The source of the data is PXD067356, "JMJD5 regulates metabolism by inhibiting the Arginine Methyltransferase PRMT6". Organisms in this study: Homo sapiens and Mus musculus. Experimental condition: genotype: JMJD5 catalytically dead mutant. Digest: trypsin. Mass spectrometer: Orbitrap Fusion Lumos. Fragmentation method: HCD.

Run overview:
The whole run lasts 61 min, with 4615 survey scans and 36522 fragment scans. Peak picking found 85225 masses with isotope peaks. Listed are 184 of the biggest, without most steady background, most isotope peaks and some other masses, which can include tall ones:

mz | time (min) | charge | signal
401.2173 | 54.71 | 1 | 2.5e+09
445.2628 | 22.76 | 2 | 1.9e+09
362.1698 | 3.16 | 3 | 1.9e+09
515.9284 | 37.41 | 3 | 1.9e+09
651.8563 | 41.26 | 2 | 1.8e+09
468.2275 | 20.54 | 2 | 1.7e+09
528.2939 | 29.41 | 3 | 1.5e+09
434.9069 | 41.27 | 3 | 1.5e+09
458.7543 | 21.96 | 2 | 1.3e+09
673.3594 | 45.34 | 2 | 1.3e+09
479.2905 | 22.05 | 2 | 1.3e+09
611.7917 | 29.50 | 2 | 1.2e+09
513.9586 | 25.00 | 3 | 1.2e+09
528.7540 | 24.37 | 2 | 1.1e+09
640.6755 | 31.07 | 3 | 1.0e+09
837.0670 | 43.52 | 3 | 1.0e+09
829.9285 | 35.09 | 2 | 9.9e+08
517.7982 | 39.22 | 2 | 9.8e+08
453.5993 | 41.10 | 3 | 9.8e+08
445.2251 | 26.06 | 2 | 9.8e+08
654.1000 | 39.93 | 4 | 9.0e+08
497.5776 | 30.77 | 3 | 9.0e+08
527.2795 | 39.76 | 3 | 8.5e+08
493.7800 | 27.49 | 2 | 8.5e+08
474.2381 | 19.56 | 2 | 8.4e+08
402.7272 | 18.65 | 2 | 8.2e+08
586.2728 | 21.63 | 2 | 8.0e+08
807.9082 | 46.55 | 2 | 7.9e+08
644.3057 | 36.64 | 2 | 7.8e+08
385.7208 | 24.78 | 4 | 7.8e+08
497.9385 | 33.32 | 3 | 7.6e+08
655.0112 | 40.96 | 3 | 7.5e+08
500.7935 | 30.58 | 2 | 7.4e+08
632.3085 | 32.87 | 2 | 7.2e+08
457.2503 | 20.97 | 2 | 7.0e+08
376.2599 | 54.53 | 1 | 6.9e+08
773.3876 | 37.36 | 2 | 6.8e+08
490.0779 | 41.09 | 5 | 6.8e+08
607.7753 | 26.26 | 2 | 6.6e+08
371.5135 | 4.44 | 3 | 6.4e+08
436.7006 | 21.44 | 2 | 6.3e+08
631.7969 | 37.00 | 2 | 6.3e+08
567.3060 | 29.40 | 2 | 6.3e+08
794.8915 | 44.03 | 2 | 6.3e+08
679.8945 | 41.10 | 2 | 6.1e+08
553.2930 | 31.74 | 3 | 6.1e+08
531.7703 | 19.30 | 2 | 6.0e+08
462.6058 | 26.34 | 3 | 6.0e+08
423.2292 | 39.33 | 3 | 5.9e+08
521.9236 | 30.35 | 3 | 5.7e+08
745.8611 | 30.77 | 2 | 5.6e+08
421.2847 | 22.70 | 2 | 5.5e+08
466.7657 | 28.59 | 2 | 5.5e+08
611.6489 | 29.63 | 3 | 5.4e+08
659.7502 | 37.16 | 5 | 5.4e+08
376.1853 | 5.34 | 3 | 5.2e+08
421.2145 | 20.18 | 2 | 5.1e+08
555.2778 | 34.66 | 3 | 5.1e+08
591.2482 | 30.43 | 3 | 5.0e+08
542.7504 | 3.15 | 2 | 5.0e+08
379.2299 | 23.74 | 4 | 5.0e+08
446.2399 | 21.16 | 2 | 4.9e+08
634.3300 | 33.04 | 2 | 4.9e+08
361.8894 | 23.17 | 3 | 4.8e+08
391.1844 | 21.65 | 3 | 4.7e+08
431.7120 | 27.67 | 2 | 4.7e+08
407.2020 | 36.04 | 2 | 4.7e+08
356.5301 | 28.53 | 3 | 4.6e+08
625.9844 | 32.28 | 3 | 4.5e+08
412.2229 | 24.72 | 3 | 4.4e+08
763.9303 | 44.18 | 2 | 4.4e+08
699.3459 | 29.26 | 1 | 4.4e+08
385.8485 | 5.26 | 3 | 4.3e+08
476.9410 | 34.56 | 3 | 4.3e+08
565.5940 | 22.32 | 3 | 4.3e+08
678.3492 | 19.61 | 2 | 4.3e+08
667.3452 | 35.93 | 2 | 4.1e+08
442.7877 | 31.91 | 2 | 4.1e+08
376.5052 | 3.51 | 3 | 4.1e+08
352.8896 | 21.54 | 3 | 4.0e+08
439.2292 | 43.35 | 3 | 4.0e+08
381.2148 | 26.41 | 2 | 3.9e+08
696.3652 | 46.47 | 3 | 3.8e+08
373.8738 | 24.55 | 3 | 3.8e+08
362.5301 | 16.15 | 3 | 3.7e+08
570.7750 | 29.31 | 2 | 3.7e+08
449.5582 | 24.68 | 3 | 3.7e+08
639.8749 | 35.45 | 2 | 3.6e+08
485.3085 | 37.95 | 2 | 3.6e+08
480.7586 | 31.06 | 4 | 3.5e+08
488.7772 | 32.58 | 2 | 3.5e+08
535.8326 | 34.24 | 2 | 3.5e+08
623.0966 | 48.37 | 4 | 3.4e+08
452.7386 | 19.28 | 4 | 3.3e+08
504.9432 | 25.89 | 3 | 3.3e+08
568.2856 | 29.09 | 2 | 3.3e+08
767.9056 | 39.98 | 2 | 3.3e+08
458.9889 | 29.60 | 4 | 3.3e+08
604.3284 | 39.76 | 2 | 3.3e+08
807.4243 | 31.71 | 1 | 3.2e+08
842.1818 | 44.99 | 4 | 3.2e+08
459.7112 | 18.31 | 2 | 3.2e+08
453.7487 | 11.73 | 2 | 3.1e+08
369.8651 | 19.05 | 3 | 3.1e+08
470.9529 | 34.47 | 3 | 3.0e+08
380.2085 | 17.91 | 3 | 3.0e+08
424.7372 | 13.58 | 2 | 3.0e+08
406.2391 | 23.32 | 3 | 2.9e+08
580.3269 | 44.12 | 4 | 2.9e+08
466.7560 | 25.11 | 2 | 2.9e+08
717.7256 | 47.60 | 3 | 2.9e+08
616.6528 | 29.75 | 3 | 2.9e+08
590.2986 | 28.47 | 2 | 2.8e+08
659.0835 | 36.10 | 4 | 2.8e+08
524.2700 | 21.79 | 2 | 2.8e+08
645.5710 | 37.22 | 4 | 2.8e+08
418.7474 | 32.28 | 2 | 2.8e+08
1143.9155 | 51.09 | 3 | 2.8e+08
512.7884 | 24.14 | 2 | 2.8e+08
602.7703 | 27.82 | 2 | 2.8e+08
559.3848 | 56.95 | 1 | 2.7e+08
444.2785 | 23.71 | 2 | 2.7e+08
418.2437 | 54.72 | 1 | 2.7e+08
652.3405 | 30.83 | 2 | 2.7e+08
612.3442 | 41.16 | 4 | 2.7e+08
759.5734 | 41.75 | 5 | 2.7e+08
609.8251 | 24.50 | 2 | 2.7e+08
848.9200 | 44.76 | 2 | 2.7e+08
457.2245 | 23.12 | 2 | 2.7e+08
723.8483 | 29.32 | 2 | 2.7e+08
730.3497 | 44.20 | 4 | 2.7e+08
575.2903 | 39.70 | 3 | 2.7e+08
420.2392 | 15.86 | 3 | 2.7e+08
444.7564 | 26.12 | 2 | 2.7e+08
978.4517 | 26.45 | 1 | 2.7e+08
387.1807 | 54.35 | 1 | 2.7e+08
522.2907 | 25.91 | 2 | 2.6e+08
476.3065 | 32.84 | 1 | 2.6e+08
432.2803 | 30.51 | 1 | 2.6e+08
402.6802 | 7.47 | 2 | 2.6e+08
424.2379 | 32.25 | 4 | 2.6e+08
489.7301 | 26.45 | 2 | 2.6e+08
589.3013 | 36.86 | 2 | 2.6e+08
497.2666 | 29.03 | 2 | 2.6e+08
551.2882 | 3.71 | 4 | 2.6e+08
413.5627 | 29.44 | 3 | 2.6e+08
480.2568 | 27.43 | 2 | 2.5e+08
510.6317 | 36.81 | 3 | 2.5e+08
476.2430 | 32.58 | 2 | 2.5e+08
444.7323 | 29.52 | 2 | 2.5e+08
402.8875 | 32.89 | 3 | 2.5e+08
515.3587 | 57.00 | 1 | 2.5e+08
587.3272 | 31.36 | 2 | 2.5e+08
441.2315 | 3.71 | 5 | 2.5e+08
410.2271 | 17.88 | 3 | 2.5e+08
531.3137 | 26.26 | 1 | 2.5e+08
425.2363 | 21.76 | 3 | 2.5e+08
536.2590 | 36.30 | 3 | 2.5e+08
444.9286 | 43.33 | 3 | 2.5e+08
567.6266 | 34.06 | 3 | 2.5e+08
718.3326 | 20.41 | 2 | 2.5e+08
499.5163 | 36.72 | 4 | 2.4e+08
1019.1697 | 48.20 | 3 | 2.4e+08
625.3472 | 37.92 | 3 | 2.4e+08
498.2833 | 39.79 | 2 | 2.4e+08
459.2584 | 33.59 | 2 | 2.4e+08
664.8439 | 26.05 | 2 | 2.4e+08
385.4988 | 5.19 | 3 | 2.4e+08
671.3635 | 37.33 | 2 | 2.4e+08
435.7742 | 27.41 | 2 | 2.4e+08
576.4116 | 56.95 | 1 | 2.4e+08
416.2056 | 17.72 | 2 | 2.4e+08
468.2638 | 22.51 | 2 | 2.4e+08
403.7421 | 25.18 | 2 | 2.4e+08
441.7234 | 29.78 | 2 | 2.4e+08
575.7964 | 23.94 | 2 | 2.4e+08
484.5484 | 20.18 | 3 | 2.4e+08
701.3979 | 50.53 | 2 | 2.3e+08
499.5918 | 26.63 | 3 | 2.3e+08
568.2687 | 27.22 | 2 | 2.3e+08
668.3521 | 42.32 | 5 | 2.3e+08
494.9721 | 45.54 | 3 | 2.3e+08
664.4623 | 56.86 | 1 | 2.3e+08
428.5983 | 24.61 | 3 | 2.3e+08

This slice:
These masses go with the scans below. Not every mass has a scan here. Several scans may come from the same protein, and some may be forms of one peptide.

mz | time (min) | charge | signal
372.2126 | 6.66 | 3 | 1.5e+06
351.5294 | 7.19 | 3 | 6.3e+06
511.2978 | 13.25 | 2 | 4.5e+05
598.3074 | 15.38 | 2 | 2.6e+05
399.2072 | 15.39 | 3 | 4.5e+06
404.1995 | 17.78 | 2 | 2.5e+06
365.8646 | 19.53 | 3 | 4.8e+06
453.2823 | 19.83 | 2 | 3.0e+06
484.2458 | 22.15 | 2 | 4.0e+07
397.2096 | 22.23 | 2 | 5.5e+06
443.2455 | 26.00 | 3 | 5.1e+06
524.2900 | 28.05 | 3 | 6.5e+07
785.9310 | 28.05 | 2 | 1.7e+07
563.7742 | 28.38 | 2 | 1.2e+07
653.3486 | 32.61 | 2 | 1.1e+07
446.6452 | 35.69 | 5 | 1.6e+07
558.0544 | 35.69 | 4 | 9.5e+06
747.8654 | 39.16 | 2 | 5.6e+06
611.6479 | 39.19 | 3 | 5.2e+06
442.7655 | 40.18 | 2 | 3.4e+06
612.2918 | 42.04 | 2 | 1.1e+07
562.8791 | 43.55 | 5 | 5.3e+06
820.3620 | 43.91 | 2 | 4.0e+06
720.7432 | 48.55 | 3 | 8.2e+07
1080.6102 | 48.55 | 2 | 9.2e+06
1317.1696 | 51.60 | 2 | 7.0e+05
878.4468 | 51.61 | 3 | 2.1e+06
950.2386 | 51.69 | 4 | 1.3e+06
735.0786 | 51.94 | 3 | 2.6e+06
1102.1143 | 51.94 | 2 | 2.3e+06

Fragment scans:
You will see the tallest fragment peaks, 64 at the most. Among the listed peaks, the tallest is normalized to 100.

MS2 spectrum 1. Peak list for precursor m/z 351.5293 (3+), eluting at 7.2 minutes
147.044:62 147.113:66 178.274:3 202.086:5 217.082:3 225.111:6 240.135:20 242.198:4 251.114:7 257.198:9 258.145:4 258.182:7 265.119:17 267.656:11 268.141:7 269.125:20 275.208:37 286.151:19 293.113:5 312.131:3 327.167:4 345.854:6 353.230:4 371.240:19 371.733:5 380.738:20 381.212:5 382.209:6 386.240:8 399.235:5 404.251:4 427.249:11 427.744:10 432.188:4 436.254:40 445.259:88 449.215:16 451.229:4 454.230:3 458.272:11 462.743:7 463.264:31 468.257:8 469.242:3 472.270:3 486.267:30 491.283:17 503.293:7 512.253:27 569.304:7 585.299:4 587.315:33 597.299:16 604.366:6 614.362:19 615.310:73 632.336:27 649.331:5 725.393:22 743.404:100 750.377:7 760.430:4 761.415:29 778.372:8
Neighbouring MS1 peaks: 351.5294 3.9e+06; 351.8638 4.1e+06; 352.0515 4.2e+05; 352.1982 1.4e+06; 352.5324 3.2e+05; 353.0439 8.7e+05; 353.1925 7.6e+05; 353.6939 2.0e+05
Ion assignments:
147.113 y1 +K
275.208 y2 +K
404.251 y3 +E
491.283 y4 +S
604.366 y5 +I
380.738 y6++ +R
445.259 y7++ +E
293.113 b2 +YE
449.215 b3 +R
225.111 b3++
649.331 b5 +IS
778.372 b6 +E
257.198 y2-H2O
258.182 y2-NH3
386.240 y3-H2O
371.733 y6-H2O++
436.254 y7-H2O++
432.188 b3-NH3
265.119 a2
750.377 a6
345.854 parent-NH3+++
399.235 ERI internal
486.267 ERIS internal
Candidate peptides: {"YERISEKK": "99%"}
From: Casein kinase I isoform epsilon (CSNK1E, P49674) (or a close relative)

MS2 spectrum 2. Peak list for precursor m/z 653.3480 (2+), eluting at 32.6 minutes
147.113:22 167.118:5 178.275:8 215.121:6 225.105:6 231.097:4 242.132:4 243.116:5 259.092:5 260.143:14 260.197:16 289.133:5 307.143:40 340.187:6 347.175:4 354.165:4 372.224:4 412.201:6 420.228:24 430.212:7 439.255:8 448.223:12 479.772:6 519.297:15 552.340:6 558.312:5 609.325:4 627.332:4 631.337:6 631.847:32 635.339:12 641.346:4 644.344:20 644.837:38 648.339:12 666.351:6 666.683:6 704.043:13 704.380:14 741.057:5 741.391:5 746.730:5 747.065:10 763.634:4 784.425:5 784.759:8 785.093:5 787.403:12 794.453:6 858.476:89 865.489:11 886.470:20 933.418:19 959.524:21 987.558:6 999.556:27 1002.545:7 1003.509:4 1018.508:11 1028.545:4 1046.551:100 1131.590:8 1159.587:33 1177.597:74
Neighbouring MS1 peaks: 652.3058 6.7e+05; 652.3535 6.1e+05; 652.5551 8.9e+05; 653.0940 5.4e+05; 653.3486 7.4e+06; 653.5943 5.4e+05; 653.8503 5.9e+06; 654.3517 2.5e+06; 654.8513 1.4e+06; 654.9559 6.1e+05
Ion assignments:
147.113 y1 +K
307.143 y2 +C(cam)
420.228 y3 +L
519.297 y4 +V
648.339 y5 +E
858.476 y7 +PI
959.524 y8 +T
1046.551 y9 +S
1177.597 y10 +M
260.143 b2 +KM
347.175 b3 +S
448.223 b4 +T
787.403 b7 +PIE
886.470 b8 +V
999.556 b9 +L
1159.587 b10 +C(cam)
289.133 y2-H2O
1028.545 y9-H2O
242.132 b2-H2O
243.116 b2-NH3
430.212 b4-H2O
1131.590 a10
644.344 parent-H2O++
644.837 parent-NH3++
340.187 PIE internal
439.255 PIEV internal
552.340 PIEVL internal
Candidate peptides: {"KMSTPIEVLC(cam)K": "99%"}
From: Casein kinase I isoform epsilon (CSNK1E, P49674) (or a close relative)

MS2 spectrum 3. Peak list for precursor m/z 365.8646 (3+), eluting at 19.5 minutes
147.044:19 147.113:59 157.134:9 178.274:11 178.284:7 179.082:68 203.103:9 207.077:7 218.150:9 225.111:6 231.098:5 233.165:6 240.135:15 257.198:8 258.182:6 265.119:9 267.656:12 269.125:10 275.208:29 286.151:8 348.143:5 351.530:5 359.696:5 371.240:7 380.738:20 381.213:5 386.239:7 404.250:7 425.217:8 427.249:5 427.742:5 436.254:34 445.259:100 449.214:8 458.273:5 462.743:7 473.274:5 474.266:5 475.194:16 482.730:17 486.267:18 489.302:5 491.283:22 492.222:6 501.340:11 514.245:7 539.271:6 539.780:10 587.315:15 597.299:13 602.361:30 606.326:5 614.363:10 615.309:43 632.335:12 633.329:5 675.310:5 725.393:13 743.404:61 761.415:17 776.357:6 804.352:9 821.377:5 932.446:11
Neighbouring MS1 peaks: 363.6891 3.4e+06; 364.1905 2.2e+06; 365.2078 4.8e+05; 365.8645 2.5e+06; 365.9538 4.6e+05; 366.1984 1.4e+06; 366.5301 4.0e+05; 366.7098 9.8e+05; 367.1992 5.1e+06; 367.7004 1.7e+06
Compared with scan 1, the neutral mass is about 43.01 Da heavier. Shared peaks include that scan's y1, y2, y3, y4, y6++ and y7++. Moved by the same mass: that scan's b3 to 492.222, b6 to 821.377.
Ion assignments:
147.113 y1 +K
275.208 y2 +K
404.250 y3 +E
491.283 y4 +S
380.738 y6++ +RI
445.259 y7++ +E
207.077 b1 +(carb)-Y
492.222 b3 +ER
821.377 b6 +ISE
257.198 y2-H2O
258.182 y2-NH3
386.239 y3-H2O
473.274 y4-H2O
436.254 y7-H2O++
475.194 b3-NH3
675.310 b5-NH3
804.352 b6-NH3
932.446 b7-NH3
179.082 a1
286.151 ER internal
486.267 ERIS internal
Candidate peptides: {"(carb)-YERISEKK": "90%"}
From: Casein kinase I isoform epsilon (CSNK1E, P49674) (or a close relative)

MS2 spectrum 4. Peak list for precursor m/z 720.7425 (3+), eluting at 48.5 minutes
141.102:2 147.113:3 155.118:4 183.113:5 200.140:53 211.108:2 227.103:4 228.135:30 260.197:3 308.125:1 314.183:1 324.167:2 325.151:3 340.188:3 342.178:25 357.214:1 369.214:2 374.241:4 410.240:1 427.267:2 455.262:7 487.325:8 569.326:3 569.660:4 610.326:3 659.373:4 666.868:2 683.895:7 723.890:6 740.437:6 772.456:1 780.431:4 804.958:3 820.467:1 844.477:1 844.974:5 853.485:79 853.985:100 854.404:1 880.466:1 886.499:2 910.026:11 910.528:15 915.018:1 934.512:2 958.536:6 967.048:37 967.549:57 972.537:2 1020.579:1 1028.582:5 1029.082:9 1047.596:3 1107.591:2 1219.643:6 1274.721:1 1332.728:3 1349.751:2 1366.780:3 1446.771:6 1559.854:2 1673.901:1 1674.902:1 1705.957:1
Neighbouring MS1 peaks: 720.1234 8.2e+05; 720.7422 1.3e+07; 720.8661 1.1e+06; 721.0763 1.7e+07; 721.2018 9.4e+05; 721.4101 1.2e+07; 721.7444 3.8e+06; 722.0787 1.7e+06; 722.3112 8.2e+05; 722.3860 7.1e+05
Ion assignments:
147.113 y1 +K
260.197 y2 +I
374.241 y3 +N
487.325 y4 +L
659.373 y6 +GD
772.456 y7 +I
886.499 y8 +N
1366.780 y12
683.895 y12++
740.437 y13++ +I
804.958 y14++ +E
1705.957 y15 +P
853.485 y15++
910.026 y16++ +L
967.048 y17++ +N
228.135 b2 +NI
342.178 b3 +N
455.262 b4 +L
1047.596 b9
1274.721 b11 +NI
1673.901 b15
357.214 y3-NH3
1349.751 y12-NH3
844.477 y15-H2O++
844.974 y15-NH3++
958.536 y17-NH3++
211.108 b2-NH3
324.167 b3-H2O
325.151 b3-NH3
200.140 a2
314.183 a3
427.267 a4
227.103 PE internal
340.188 LPE internal
853.985 y15++ isotope
910.528 y16++ isotope
967.549 y17++ isotope
1674.902 b15 isotope
Candidate peptides: {"NINLPEIPRNINIGDLNIK": "99%"}
From: AP-3 complex subunit sigma-2 (AP3S2, P59780) (or a close relative)

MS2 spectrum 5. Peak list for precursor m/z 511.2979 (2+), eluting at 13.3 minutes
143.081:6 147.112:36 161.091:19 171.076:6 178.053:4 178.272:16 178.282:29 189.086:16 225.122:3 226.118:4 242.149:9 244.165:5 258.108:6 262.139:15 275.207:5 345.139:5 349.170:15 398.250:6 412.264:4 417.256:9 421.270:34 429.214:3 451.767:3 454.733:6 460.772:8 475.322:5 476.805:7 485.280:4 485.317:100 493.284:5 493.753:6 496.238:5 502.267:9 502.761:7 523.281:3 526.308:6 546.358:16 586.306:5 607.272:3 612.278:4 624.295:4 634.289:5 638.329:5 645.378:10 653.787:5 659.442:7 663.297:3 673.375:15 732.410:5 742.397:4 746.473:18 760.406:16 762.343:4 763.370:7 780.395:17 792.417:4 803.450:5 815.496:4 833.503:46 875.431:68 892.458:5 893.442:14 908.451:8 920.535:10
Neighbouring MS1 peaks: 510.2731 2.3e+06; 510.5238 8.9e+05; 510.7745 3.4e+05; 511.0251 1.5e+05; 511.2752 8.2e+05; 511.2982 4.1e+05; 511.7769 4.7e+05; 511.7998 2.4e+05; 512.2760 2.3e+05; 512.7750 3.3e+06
Ion assignments:
147.112 y1 +K
275.207 y2 +K
475.322 y4 +TV
546.358 y5 +A
659.442 y6 +L
746.473 y7 +S
833.503 y8 +S
417.256 y8++
920.535 y9 +S
460.772 y9++
189.086 b2 +TS
815.496 y8-H2O
451.767 y9-H2O++
171.076 b2-H2O
258.108 b3-H2O
345.139 b4-H2O
161.091 a2
Candidate peptides: {"TSSSLATVKK": "99%"}
From: U3 small nucleolar RNA-associated protein 14 homolog C (UTP14C, Q5TAP6) (or a close relative)
Further peaks fit a co-eluting peptide: LQRQFSDK (2+), giving b2 242.149, y2 262.139, y3 349.170, b3 398.250, y4 496.238, b4 526.308, y5 624.295, b5 673.375, b6 760.406, y6 780.395, b7 875.431, y7 908.451

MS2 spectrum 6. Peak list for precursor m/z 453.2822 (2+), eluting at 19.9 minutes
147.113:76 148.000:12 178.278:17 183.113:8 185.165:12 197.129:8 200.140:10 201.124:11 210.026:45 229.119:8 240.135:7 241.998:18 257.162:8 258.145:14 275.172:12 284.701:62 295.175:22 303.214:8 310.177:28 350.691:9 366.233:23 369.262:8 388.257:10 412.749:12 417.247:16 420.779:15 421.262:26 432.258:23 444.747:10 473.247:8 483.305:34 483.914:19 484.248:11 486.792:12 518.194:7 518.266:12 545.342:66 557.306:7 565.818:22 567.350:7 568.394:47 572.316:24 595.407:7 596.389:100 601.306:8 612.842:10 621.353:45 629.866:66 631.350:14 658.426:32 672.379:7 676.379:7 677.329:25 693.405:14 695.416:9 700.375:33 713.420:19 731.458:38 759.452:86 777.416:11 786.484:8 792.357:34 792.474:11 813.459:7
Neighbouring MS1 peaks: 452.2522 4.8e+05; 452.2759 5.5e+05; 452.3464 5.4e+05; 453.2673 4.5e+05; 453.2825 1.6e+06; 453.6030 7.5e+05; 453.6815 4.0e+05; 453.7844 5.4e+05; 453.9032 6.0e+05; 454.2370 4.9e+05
Ion assignments:
147.113 y1 +K
310.177 y2 +Y
693.405 y5 +RNI
792.474 y6 +V
369.262 b3 +LVR
483.305 b4 +N
596.389 b5 +I
759.452 b6 +Y
676.379 y5-NH3
185.165 a2
568.394 a5
731.458 a6
Candidate peptides: {"LVRNIYK": "98%"}
From: Lymphoid-specific helicase (HELLS, Q9NRZ9)

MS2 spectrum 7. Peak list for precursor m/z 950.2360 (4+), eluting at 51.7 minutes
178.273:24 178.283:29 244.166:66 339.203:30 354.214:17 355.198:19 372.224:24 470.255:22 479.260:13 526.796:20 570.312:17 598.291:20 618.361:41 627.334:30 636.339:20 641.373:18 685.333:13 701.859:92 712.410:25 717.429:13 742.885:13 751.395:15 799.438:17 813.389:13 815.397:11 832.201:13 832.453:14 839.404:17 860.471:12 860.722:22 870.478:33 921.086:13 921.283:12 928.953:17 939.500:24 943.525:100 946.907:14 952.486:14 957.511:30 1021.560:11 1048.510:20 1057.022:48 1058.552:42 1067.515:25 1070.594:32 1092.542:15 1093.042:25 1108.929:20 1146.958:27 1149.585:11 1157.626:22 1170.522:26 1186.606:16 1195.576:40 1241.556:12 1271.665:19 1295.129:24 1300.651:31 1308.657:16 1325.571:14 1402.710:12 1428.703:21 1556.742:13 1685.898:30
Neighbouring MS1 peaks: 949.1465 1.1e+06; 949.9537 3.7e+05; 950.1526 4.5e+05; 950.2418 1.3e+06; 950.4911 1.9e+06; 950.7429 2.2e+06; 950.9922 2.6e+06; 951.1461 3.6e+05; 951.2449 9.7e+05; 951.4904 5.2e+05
Ion assignments:
244.166 y2 +PK
372.224 y3 +Q
618.361 y5 +FV
717.429 y6 +V
943.525 y8 +PE
1058.552 y9 +D
1186.606 y10 +Q
1300.651 y11 +N
1428.703 y12 +Q
1057.022 y18++
1092.542 y19++ +A
641.373 b7
712.410 b8 +A
799.438 b9 +S
870.478 b10 +A
957.511 b11 +S
479.260 b11++
1070.594 b12 +L
1157.626 b13 +S
1271.665 b14 +N
636.339 b14++
1402.710 b15 +M
701.859 b15++
751.395 b16++ +V
1685.898 b18 +LA
354.214 y3-H2O
355.198 y3-NH3
1048.510 y18-NH3++
939.500 b11-H2O
470.255 b11-H2O++
526.796 b12-H2O++
570.312 b13-H2O++
627.334 b14-H2O++
742.885 b16-NH3++
339.203 PLQ internal
685.333 PLQSMQ internal
1093.042 y19++ isotope
Candidate peptides: {"TAAARVAASASLSNMVLAPLQSMQQNQDPEVFVQPK": "99%"}
From: mRNA-decapping enzyme 1A (DCP1A, Q9NPI6)

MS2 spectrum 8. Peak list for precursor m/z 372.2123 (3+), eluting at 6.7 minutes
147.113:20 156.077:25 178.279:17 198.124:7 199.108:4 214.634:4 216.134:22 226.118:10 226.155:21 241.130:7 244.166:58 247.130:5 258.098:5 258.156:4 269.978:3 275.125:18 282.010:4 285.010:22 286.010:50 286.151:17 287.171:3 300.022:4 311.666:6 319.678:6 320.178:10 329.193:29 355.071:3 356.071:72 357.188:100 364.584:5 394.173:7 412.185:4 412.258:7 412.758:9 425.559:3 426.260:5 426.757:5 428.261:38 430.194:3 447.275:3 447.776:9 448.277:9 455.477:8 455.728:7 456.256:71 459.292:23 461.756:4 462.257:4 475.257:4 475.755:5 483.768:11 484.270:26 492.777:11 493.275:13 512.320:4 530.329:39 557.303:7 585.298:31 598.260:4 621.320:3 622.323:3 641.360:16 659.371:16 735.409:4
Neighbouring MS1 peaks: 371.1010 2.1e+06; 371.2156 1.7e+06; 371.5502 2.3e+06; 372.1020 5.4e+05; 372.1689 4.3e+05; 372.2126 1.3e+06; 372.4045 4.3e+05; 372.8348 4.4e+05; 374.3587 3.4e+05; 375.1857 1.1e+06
Ion assignments:
147.113 y1 +K
244.166 y2 +P
459.292 y4 +SK
530.329 y5 +A
659.371 y6 +E
320.178 y9+++ +EAV
286.151 b2 +RE
357.188 b3 +A
456.256 b4 +V
585.298 b5 +E
226.155 y2-H2O
512.320 y5-H2O
641.360 y6-H2O
475.755 b9-H2O++
258.156 a2
329.193 a3
428.261 a4
557.303 a5
198.124 SK-H2O internal
216.134 SK internal
287.171 ASK internal
Candidate peptides: {"REAVEASKPK": "99%"}
From: U3 small nucleolar RNA-associated protein 14 homolog C (UTP14C, Q5TAP6) (or a close relative)

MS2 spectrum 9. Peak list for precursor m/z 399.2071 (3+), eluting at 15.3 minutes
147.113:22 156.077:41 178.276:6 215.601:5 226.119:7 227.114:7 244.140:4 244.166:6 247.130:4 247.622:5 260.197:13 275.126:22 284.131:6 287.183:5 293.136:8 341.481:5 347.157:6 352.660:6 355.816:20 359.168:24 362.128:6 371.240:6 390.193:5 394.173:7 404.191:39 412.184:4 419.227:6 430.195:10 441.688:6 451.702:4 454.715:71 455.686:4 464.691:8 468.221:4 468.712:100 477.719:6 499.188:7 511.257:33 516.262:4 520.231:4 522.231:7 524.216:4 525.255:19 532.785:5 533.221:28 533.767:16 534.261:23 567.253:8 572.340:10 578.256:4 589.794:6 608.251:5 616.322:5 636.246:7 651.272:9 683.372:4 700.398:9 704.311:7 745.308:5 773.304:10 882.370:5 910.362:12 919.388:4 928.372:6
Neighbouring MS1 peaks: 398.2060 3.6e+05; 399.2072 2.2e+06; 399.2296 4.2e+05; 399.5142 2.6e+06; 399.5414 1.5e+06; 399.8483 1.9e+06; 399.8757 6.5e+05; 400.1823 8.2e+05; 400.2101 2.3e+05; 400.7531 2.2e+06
Ion assignments:
147.113 y1 +K
260.197 y2 +I
419.227 y6++
244.140 b2 +SR
359.168 b3 +D
522.231 b4 +Y
651.272 b5 +E
404.191 b6++ +R
468.712 b7++ +E
525.255 b8++ +I
227.114 b2-NH3
919.388 b7-NH3
578.256 YERE internal
Candidate peptides: {"SRDYEREIK": "99%"}
From: Lymphoid-specific helicase (HELLS, Q9NRZ9)

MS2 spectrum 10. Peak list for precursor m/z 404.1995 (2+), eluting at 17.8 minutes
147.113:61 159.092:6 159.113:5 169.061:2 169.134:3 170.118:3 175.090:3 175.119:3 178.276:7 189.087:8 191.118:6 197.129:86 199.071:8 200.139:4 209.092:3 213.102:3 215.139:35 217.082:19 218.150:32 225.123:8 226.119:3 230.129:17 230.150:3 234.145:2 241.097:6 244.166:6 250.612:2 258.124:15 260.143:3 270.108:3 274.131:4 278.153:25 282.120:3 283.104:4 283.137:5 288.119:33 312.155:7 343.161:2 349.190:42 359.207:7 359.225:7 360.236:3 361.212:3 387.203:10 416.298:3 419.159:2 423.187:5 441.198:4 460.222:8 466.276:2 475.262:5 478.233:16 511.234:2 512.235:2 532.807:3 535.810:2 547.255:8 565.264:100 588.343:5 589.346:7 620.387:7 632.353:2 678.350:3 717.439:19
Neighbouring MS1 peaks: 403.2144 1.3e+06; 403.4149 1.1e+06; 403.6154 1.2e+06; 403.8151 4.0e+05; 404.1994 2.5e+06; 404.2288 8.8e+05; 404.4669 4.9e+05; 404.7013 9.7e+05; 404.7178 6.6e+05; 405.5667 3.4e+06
Ion assignments:
147.113 y1 +K
278.153 y2 +M
349.190 y3 +A
478.233 y4 +E
565.264 y5 +S
283.137 y5++
678.350 y6 +I
260.143 y2-H2O
460.222 y4-H2O
547.255 y5-H2O
274.131 y5-H2O++
225.123 b2-H2O
312.155 b3-H2O
441.198 b4-H2O
512.235 b5-H2O
215.139 a2
189.087 SE-CO internal
199.071 SE-H2O internal
217.082 SE internal
270.108 SEA-H2O internal
288.119 SEA internal
419.159 SEAM internal
Candidate peptides: {"EISEAMK": "99%"}
From: Kinetochore-associated protein NSL1 homolog (NSL1, Q96IY1)

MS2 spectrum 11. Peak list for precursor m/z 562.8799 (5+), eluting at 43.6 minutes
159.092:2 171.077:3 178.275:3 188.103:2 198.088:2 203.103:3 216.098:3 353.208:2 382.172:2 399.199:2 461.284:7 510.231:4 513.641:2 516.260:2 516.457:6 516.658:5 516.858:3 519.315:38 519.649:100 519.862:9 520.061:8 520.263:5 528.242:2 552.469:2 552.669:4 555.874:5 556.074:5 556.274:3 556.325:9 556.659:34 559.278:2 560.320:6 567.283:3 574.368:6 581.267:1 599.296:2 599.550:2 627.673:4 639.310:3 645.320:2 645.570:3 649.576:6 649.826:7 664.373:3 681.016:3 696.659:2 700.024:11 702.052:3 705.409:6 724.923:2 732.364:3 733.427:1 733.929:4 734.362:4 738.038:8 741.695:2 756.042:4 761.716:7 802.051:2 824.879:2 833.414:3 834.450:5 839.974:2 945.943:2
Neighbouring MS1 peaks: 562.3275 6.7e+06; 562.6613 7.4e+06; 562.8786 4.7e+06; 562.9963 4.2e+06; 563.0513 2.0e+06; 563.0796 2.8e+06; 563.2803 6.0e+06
Ion assignments:
461.284 y4
574.368 y5 +L
705.409 y6 +M
353.208 y6++
834.450 y7 +E
839.974 y14++
560.320 y14+++
627.673 y16+++ +SD
681.016 y17+++ +C(cam)
700.024 y18+++ +G
738.038 y19+++ +N
761.716 y20+++ +A
833.414 y22+++ +SQ
519.862 y23^5 +P
216.098 b2 +QS
528.242 b5 +PSQ
198.088 b2-H2O
382.172 b4-H2O
510.231 b5-H2O
581.267 b6-H2O
188.103 a2
559.278 parent-H2O^5
520.061 y23^5 isotope
520.263 y23^5 2nd isotope
Candidate peptides: {"QSPSQANGC(cam)SDHRPIDILEMLSRAK": "99%"}
From: mRNA-decapping enzyme 1A (DCP1A, Q9NPI6)

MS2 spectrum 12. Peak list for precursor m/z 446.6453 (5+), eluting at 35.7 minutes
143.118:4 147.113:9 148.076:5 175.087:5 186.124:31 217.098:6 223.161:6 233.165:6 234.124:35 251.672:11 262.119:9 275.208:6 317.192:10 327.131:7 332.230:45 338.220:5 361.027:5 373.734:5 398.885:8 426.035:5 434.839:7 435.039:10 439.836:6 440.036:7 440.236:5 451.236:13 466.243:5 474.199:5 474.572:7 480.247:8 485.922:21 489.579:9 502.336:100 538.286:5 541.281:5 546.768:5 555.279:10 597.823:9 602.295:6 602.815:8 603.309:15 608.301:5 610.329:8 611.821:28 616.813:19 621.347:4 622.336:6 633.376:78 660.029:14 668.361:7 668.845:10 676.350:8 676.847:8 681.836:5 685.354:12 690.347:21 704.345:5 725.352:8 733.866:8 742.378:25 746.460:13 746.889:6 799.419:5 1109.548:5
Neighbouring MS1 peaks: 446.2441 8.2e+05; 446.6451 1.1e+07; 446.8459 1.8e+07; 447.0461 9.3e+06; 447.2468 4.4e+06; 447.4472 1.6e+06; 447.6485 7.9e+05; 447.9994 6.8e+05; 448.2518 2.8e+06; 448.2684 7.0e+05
Ion assignments:
147.113 y1 +K
275.208 y2 +K
332.230 y3 +G
223.161 y4++ +L
502.336 y5 +G
251.672 y5++
633.376 y6 +M
317.192 y6++
746.460 y7 +L
373.734 y7++
610.329 y11++
262.119 b2 +NF
668.361 b5 +IHR
611.821 b10++
668.845 b11++ +N
742.378 b12++ +F
602.815 b10-H2O++
603.309 b10-NH3++
733.866 b12-NH3++
234.124 a2
186.124 GK internal
327.131 PDN internal
474.199 PDNF internal
Candidate peptides: {"NFIHRDVKPDNFLMGLGKK": "99%"}
From: Casein kinase I isoform epsilon (CSNK1E, P49674) (or a close relative)

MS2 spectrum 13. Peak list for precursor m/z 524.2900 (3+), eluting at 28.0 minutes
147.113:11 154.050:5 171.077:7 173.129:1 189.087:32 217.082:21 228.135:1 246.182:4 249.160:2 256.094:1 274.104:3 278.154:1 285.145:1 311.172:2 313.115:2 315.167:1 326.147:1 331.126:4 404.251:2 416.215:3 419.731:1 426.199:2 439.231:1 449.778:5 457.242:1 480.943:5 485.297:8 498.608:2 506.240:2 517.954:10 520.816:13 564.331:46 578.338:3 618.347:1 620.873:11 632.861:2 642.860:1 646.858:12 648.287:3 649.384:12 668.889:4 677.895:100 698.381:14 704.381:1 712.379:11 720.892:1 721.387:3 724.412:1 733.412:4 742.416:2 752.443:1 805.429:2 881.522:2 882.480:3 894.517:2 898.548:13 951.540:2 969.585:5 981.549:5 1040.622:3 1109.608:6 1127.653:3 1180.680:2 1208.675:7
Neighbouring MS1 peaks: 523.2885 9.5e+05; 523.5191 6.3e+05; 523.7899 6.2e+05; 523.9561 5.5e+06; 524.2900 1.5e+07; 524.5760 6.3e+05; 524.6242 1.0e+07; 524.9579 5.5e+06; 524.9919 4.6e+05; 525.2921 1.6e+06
Ion assignments:
147.113 y1 +K
246.182 y2 +V
404.251 y4 +SA
898.548 y9
449.778 y9++
969.585 y10 +A
485.297 y10++
1040.622 y11 +A
520.816 y11++
1127.653 y12 +S
564.331 y12++
620.873 y13++ +L
649.384 y14++ +G
677.895 y15++ +G
742.416 y16++ +E
217.082 b2 +SE
274.104 b3 +G
331.126 b4 +G
881.522 y9-NH3
668.889 y15-H2O++
733.412 y16-H2O++
256.094 b3-H2O
313.115 b4-H2O
426.199 b5-H2O
189.087 a2
228.135 GGL internal
311.172 AAPA internal
315.167 GGLS internal
Candidate peptides: {"SEGGLSAAPARAVSAVK": "99%"}
From: AP-3 complex subunit sigma-2 (AP3S2, P59780) (or a close relative)

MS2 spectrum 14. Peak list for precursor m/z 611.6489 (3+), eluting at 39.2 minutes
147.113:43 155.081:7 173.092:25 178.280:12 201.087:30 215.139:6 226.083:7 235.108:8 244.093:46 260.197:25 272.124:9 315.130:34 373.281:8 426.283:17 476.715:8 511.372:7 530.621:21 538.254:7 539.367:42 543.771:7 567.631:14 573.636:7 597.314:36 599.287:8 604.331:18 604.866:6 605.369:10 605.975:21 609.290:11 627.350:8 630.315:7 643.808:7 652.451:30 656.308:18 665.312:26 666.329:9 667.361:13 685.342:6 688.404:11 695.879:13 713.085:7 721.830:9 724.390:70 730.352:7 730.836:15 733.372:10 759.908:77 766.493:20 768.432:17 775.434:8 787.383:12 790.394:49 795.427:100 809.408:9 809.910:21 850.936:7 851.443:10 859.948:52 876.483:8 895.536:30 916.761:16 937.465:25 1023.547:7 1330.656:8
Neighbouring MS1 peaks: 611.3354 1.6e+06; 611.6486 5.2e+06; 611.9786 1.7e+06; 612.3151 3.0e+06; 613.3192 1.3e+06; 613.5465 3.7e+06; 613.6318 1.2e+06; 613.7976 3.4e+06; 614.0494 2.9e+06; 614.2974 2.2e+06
Ion assignments:
147.113 y1 +K
260.197 y2 +I
373.281 y3 +L
605.369 y5 +TM
768.432 y6 +Y
627.350 y10++
695.879 y11++ +H
724.390 y12++ +G
759.908 y13++ +A
795.427 y14++ +A
530.621 y14+++
859.948 y15++ +E
573.636 y15+++
244.093 b2 +(carb)-AE
315.130 b3 +A
476.715 b9++
665.312 b12++ +LYT
730.836 b13++ +M
787.383 b14++ +L
850.936 y15-H2O++
851.443 y15-NH3++
226.083 b2-H2O
656.308 b12-H2O++
721.830 b13-H2O++
605.975 parent-NH3+++
173.092 EA-CO internal
201.087 EA internal
215.139 TL internal
272.124 EAA internal
Candidate peptides: {"(carb)-AEAAGHRDTLYTMLIK": "80%", "something else": "20%"}
From: Tumor necrosis factor receptor superfamily member 10B (TNFRSF10B, O14763), if the peptide is right

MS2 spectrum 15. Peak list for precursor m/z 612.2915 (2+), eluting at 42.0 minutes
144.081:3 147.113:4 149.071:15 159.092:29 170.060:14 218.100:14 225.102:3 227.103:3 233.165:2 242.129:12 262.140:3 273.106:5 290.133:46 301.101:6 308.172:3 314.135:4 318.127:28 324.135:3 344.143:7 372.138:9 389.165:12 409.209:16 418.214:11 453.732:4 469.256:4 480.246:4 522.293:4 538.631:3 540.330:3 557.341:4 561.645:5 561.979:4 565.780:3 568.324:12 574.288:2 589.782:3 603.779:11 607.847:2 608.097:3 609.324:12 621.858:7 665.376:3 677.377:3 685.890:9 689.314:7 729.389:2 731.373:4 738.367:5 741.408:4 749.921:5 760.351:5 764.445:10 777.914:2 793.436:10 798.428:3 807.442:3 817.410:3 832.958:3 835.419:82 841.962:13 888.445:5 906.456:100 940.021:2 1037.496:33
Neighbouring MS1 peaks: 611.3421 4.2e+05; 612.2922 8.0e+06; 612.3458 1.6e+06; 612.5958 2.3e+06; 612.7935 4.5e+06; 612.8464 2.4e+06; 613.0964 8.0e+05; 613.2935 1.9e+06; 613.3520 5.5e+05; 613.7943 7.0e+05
Ion assignments:
147.113 y1 +K
262.140 y2 +D
409.209 y3 +F
522.293 y4 +I
609.324 y5 +S
738.367 y6 +E
835.419 y7 +P
418.214 y7++
906.456 y8 +A
453.732 y8++
1037.496 y9 +M
318.127 b2 +WM
389.165 b3 +A
817.410 y7-H2O
888.445 y8-H2O
290.133 a2
603.779 parent-NH3++
227.103 PE internal
314.135 PES internal
574.288 PESIF internal
689.314 PESIFD internal
159.092 W immonium
Candidate peptides: {"WMAPESIFDK": "99%"}
From: Vascular endothelial growth factor receptor 3 (FLT4, P35916) (or a close relative)

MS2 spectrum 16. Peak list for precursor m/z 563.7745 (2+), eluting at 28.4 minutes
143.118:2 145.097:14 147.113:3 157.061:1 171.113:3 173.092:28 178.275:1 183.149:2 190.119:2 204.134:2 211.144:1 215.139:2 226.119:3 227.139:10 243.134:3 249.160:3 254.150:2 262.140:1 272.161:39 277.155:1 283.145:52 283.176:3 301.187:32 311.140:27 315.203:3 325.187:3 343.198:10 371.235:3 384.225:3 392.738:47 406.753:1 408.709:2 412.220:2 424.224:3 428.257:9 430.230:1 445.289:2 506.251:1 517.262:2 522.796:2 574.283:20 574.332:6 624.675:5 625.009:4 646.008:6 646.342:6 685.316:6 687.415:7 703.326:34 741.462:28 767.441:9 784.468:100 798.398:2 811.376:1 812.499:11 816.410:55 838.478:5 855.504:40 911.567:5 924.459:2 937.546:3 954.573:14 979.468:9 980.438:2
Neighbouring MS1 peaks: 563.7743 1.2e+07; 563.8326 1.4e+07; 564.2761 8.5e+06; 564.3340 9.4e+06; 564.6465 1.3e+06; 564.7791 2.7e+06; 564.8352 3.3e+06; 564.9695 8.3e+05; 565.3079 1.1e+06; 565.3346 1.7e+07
Ion assignments:
147.113 y1 +K
204.134 y2 +G
301.187 y3 +P
430.230 y4 +E
517.262 y5 +S
574.283 y6 +G
703.326 y7 +E
816.410 y8 +I
408.709 y8++
979.468 y9 +Y
311.140 b2 +FY
424.224 b3 +I
980.438 b9
283.176 y3-H2O
412.220 y4-H2O
685.316 y7-H2O
798.398 y8-H2O
283.145 a2
Candidate peptides: {"FYIEGSEPGK": "99%"}
From: Mitochondrial import inner membrane translocase subunit Tim21 (TIMM21, Q9BVV7)

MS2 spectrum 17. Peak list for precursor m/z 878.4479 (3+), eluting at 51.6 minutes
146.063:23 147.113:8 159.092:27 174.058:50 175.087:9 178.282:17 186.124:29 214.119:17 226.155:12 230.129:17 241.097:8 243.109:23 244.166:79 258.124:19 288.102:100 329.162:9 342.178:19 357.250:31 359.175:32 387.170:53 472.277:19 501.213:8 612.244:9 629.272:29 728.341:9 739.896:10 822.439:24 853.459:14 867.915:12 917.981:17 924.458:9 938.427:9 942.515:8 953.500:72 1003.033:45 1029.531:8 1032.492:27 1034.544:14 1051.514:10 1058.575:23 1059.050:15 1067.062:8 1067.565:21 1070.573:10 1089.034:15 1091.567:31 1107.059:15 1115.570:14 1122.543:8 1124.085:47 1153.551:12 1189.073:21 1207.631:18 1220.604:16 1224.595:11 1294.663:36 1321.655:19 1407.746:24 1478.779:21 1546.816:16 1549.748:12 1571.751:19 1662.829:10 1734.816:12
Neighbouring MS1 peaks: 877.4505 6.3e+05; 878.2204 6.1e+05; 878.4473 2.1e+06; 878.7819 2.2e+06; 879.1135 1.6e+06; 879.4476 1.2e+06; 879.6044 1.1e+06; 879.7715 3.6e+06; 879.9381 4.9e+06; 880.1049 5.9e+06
Ion assignments:
147.113 y1 +K
244.166 y2 +P
357.250 y3 +L
472.277 y4 +D
942.515 y8
1070.573 y9 +Q
1207.631 y10 +H
1294.663 y11 +S
1407.746 y12 +L
1478.779 y13 +A
739.896 y13++
853.459 y15++ +NL
917.981 y16++ +E
953.500 y17++ +A
1003.033 y18++ +V
1067.062 y19++ +Q
1124.085 y20++ +N
174.058 b1 +(ac)-M
288.102 b2 +N
387.170 b3 +V
501.213 b4 +N
629.272 b5 +Q
728.341 b6 +V
226.155 y2-H2O
1115.570 y20-NH3++
612.244 b5-NH3
1321.655 b12-H2O
146.063 a1
359.175 a3
186.124 NV-CO internal
214.119 NV internal
243.109 NQ internal
342.178 VNQ internal
Candidate peptides: {"(ac)-MNVNQVAENLALSHQEELVDLPK": "99%"}
From: U3 small nucleolar RNA-associated protein 14 homolog C (UTP14C, Q5TAP6)

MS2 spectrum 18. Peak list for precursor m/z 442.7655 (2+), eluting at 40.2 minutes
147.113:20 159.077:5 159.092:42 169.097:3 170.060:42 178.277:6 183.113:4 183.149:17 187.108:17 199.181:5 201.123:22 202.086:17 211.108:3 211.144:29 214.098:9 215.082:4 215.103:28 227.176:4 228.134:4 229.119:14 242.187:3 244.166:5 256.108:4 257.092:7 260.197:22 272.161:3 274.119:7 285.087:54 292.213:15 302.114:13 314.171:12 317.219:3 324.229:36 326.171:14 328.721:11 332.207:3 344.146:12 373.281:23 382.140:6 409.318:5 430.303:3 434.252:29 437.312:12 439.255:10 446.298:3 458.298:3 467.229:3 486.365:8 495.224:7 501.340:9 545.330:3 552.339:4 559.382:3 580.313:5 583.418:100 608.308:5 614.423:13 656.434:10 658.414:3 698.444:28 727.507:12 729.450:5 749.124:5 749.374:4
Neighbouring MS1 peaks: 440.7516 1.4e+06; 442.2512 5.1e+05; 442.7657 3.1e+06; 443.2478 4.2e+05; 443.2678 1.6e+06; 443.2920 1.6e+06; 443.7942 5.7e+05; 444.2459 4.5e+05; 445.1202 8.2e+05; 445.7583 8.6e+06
Ion assignments:
147.113 y1 +K
260.197 y2 +L
373.281 y3 +I
486.365 y4 +I
583.418 y5 +P
292.213 y5++
698.444 y6 +D
302.114 b2 +WD
242.187 y2-H2O
274.119 a2
434.252 parent-NH3++
324.229 PII internal
326.171 DPI internal
437.312 PIIL internal
439.255 DPII internal
159.092 W immonium
Candidate peptides: {"WDPIILK": "99%"}
From: U3 small nucleolar RNA-associated protein 14 homolog C (UTP14C, Q5TAP6)
Further peaks fit a co-eluting peptide: SALLALGLK (2+), giving b2 159.077, b3 272.161, y3 317.219, y4 430.303, y5 501.340, y6 614.423, y7 727.507

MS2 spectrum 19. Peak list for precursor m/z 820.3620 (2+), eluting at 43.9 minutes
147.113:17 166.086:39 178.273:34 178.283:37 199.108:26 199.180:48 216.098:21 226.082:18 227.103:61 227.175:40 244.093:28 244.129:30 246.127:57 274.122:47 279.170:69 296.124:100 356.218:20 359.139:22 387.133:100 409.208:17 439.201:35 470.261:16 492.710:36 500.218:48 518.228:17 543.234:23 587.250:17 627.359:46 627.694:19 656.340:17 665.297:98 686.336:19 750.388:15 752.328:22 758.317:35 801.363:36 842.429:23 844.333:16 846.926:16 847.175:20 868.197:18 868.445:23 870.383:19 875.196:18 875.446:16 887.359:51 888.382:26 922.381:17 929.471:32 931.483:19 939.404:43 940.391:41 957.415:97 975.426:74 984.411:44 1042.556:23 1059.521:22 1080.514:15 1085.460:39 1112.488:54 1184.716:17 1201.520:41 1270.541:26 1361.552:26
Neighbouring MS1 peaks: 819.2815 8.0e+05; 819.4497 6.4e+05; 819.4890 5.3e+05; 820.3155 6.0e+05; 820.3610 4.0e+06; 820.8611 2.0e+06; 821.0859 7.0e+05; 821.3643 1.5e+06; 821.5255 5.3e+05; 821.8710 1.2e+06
Ion assignments:
166.086 y1 +F
279.170 y2 +L
439.201 y3 +C(cam)
665.297 y5 +PE
752.328 y6 +S
227.175 b2 +IL
356.218 b3 +E
470.261 b4 +N
686.336 b6 +SE
801.363 b7 +D
975.426 b9 +SS
1201.520 b11 +PE
1361.552 b12 +C(cam)
870.383 b8-H2O
957.415 b9-H2O
199.180 a2
387.133 PEC(cam) internal
500.218 PEC(cam)L internal
Candidate peptides: {"ILENSEDSSPEC(cam)LF": "99%"}
From: Lymphoid-specific helicase (HELLS, Q9NRZ9)

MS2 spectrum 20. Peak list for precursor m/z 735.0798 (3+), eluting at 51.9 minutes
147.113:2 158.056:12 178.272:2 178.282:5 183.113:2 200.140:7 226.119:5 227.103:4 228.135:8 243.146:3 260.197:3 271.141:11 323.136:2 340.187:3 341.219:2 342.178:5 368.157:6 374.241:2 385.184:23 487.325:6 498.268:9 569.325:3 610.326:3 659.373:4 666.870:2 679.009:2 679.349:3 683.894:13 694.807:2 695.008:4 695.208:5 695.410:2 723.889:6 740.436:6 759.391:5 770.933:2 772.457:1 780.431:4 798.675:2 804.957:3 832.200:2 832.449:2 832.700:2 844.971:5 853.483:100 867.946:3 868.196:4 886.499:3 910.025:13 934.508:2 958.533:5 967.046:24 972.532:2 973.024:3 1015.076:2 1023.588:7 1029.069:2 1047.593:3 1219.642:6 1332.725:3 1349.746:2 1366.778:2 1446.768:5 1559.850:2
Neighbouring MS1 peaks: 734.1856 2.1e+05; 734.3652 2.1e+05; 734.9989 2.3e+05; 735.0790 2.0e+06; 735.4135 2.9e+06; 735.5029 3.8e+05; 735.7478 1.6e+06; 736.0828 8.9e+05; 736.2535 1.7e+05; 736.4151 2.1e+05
Compared with scan 4, the neutral mass is about 43.01 Da heavier. Recurring here: scan 4's y8, y12, y12++, y13++, y14++, y15++, y16++ and y17++. Moved by the same mass: that scan's b2 to 271.141, b3 to 385.184, b4 to 498.268.
Ion assignments:
147.113 y1 +K
260.197 y2 +I
374.241 y3 +N
487.325 y4 +L
659.373 y6 +GD
772.457 y7 +I
886.499 y8 +N
1366.778 y12
683.894 y12++
740.436 y13++ +I
804.957 y14++ +E
853.483 y15++ +P
910.025 y16++ +L
967.046 y17++ +N
1023.588 y18++ +I
158.056 b1 +(carb)-N
271.141 b2 +I
385.184 b3 +N
498.268 b4 +L
934.508 b8
1029.069 b18++
1349.746 y12-NH3
844.971 y15-NH3++
958.533 y17-NH3++
1015.076 y18-NH3++
368.157 b3-NH3
243.146 a2
200.140 IN-CO internal
227.103 PE internal
228.135 IN internal
340.187 LPE internal
341.219 INL internal
342.178 NIN internal
Candidate peptides: {"(carb)-NINLPEIPRNINIGDLNIK": "90%"}
From: AP-3 complex subunit sigma-2 (AP3S2, P59780) (or a close relative)

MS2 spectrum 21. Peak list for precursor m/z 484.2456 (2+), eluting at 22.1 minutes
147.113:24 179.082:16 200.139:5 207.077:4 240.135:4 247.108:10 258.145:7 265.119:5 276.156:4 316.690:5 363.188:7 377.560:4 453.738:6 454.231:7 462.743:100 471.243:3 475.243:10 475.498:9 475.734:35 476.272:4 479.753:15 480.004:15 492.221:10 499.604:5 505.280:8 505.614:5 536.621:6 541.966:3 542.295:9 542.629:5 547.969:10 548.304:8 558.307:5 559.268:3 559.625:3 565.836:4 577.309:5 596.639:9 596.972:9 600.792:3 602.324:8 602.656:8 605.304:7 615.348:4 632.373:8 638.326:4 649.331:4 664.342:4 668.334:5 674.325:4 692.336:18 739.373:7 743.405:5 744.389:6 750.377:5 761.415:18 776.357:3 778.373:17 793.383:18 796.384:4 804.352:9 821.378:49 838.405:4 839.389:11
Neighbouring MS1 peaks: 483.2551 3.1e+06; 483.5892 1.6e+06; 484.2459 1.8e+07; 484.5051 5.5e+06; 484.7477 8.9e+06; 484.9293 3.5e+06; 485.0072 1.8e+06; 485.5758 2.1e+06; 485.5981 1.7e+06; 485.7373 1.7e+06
Compared with scan 3, this peptide measures about 128.10 Da lighter. Shared peaks include scan 3's b1, b3, b6 and y1. Shifted by that mass, divided by the ion's charge: that scan's y3 to 276.156 (y2 here), y4 to 363.188 (y3 here), y6++ to 316.690 (y5++ here).
Ion assignments:
147.113 y1 +K
276.156 y2 +E
363.188 y3 +S
476.272 y4 +I
632.373 y5 +R
316.690 y5++
761.415 y6 +E
207.077 b1 +(carb)-Y
492.221 b3 +ER
605.304 b4 +I
692.336 b5 +S
821.378 b6 +E
258.145 y2-H2O
615.348 y5-NH3
743.405 y6-H2O
744.389 y6-NH3
674.325 b5-H2O
804.352 b6-NH3
179.082 a1
577.309 a4
664.342 a5
793.383 a6
475.243 parent-H2O++
475.734 parent-NH3++
Candidate peptides: {"(carb)-YERISEK": "85%", "something else": "15%"}
From: Casein kinase I isoform epsilon (CSNK1E, P49674) (or a close relative)

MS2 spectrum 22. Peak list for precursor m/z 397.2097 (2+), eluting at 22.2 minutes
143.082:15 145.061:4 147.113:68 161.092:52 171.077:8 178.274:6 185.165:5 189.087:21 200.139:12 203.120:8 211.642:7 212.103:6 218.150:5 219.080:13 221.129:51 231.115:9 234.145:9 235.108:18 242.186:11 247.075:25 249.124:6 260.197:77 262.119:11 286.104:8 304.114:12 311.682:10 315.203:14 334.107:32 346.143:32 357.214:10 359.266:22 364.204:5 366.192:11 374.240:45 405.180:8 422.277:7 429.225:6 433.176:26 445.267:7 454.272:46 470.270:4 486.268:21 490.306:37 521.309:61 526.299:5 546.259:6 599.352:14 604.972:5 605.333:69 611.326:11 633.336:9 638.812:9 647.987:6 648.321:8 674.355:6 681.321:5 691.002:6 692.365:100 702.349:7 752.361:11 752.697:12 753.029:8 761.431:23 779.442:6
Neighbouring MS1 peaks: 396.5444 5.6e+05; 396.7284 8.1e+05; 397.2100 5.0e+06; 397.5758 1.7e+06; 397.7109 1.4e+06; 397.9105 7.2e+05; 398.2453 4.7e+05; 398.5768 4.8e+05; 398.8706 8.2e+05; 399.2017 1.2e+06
Ion assignments:
147.113 y1 +K
260.197 y2 +L
359.266 y3 +V
490.306 y4 +M
605.333 y5 +D
692.365 y6 +S
189.087 b2 +TS
304.114 b3 +D
242.186 y2-H2O
674.355 y6-H2O
171.077 b2-H2O
286.104 b3-H2O
161.092 a2
203.120 MV-CO internal
219.080 DM-CO internal
231.115 MV internal
247.075 DM internal
334.107 SDM internal
346.143 DMV internal
433.176 SDMV internal
Candidate peptides: {"TSDMVLK": "99%"}
From: Kinetochore-associated protein NSL1 homolog (NSL1, Q96IY1)

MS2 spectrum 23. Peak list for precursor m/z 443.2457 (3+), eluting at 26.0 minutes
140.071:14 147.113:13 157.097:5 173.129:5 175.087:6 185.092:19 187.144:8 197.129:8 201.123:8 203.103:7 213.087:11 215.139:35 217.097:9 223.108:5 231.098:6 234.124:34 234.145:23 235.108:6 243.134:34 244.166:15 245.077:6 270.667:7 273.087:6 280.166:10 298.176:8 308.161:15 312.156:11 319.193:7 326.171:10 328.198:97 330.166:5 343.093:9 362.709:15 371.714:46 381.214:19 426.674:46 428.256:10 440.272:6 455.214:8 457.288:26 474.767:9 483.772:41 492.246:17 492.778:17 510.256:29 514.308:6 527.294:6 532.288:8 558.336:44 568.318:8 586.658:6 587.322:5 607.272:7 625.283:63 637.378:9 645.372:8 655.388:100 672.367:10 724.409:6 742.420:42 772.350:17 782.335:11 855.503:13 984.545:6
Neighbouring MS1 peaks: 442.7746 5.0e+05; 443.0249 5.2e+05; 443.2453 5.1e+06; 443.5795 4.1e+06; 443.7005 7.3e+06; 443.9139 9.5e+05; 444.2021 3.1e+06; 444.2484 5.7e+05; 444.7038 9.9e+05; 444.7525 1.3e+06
Ion assignments:
147.113 y1 +K
244.166 y2 +P
457.288 y4 +GR
558.336 y5 +T
655.388 y6 +P
328.198 y6++
742.420 y7 +S
371.714 y7++
855.503 y8 +L
428.256 y8++
984.545 y9 +E
492.778 y9++
231.098 b2 +ET
270.667 y5-H2O++
637.378 y6-H2O
319.193 y6-H2O++
724.409 y7-H2O
362.709 y7-H2O++
483.772 y9-H2O++
213.087 b2-H2O
326.171 b3-H2O
455.214 b4-H2O
203.103 a2
157.097 SP-CO internal
173.129 LS-CO internal
185.092 SP internal
187.144 TI-CO internal
197.129 TI-H2O internal
201.123 LS internal
215.139 TI internal
243.134 IE internal
280.166 LSP-H2O internal
298.176 LSP internal
312.156 ELS-H2O internal
330.166 ELS internal
Candidate peptides: {"ETIELSPTGRPK": "99%"}
From: Lymphoid-specific helicase (HELLS, Q9NRZ9)
Further peaks fit a co-eluting peptide: NFDEFSK (2+), giving y2 234.145, y3 381.214, y4 510.256, y5 625.283, y6 772.350

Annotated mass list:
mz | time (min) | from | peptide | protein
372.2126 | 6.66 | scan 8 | REAVEASKPK | UTP14C (or a close relative)
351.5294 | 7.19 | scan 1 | YERISEKK | CSNK1E (or a close relative)
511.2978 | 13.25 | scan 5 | TSSSLATVKK | UTP14C (or a close relative)
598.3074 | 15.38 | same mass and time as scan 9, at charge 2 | SRDYEREIK | HELLS
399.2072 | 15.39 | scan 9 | SRDYEREIK | HELLS
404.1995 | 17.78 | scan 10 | EISEAMK | NSL1
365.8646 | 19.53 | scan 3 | (carb)-YERISEKK | CSNK1E (or a close relative)
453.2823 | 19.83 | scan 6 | LVRNIYK | HELLS
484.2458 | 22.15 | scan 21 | (carb)-YERISEK | CSNK1E (or a close relative)
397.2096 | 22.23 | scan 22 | TSDMVLK | NSL1
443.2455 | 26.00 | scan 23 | ETIELSPTGRPK | HELLS
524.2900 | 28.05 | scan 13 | SEGGLSAAPARAVSAVK | AP3S2 (or a close relative)
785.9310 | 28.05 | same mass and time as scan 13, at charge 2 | SEGGLSAAPARAVSAVK | AP3S2 (or a close relative)
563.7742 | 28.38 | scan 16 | FYIEGSEPGK | TIMM21
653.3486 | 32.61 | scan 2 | KMSTPIEVLC(cam)K | CSNK1E (or a close relative)
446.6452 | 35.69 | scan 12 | NFIHRDVKPDNFLMGLGKK | CSNK1E (or a close relative)
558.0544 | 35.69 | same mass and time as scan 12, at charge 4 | NFIHRDVKPDNFLMGLGKK | CSNK1E (or a close relative)
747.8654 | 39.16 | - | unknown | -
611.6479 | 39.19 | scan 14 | (carb)-AEAAGHRDTLYTMLIK (uncertain) | TNFRSF10B, if the peptide is right
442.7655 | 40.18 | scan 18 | WDPIILK | UTP14C
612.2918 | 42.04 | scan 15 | WMAPESIFDK | FLT4 (or a close relative)
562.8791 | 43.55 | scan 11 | QSPSQANGC(cam)SDHRPIDILEMLSRAK | DCP1A
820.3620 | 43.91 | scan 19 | ILENSEDSSPEC(cam)LF | HELLS
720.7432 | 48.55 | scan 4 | NINLPEIPRNINIGDLNIK | AP3S2 (or a close relative)
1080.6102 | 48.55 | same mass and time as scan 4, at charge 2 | NINLPEIPRNINIGDLNIK | AP3S2 (or a close relative)
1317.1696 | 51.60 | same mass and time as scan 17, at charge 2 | (ac)-MNVNQVAENLALSHQEELVDLPK | UTP14C
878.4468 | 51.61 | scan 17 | (ac)-MNVNQVAENLALSHQEELVDLPK | UTP14C
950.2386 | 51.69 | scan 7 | TAAARVAASASLSNMVLAPLQSMQQNQDPEVFVQPK | DCP1A
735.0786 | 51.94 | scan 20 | (carb)-NINLPEIPRNINIGDLNIK | AP3S2 (or a close relative)
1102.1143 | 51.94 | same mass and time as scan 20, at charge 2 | (carb)-NINLPEIPRNINIGDLNIK | AP3S2 (or a close relative)

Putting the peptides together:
- Scans 1, 2, 3, 12 and 21: 4 peptides of Casein kinase I isoform epsilon (CSNK1E, P49674). These scans cover residues 123-141 and 225-242 of its 416 residues. Each could also come from a close relative.
- Scans 4, 13 and 20: 2 peptides of AP-3 complex subunit sigma-2 (AP3S2, P59780). These scans cover residues 150-185 of its 193 residues. Each could also come from a close relative.
- Scans 5, 8, 17 and 18: 4 peptides of U3 small nucleolar RNA-associated protein 14 homolog C (UTP14C, Q5TAP6). These scans cover residues 1-23, 95-104, 143-149 and 612-621 of its 766 residues. 2 of the peptides could also come from a close relative.
- Scans 6, 9, 19 and 23: 4 peptides of Lymphoid-specific helicase (HELLS, Q9NRZ9). These scans cover residues 312-318, 498-509, 777-785 and 825-838 of its 838 residues.
- Scans 7 and 11: 2 peptides of mRNA-decapping enzyme 1A (DCP1A, Q9NPI6). These scans cover residues 141-165 and 441-476 of its 582 residues.
- Scans 10 and 22: 2 peptides of Kinetochore-associated protein NSL1 homolog (NSL1, Q96IY1). These scans cover residues 183-189 and 251-257 of its 281 residues.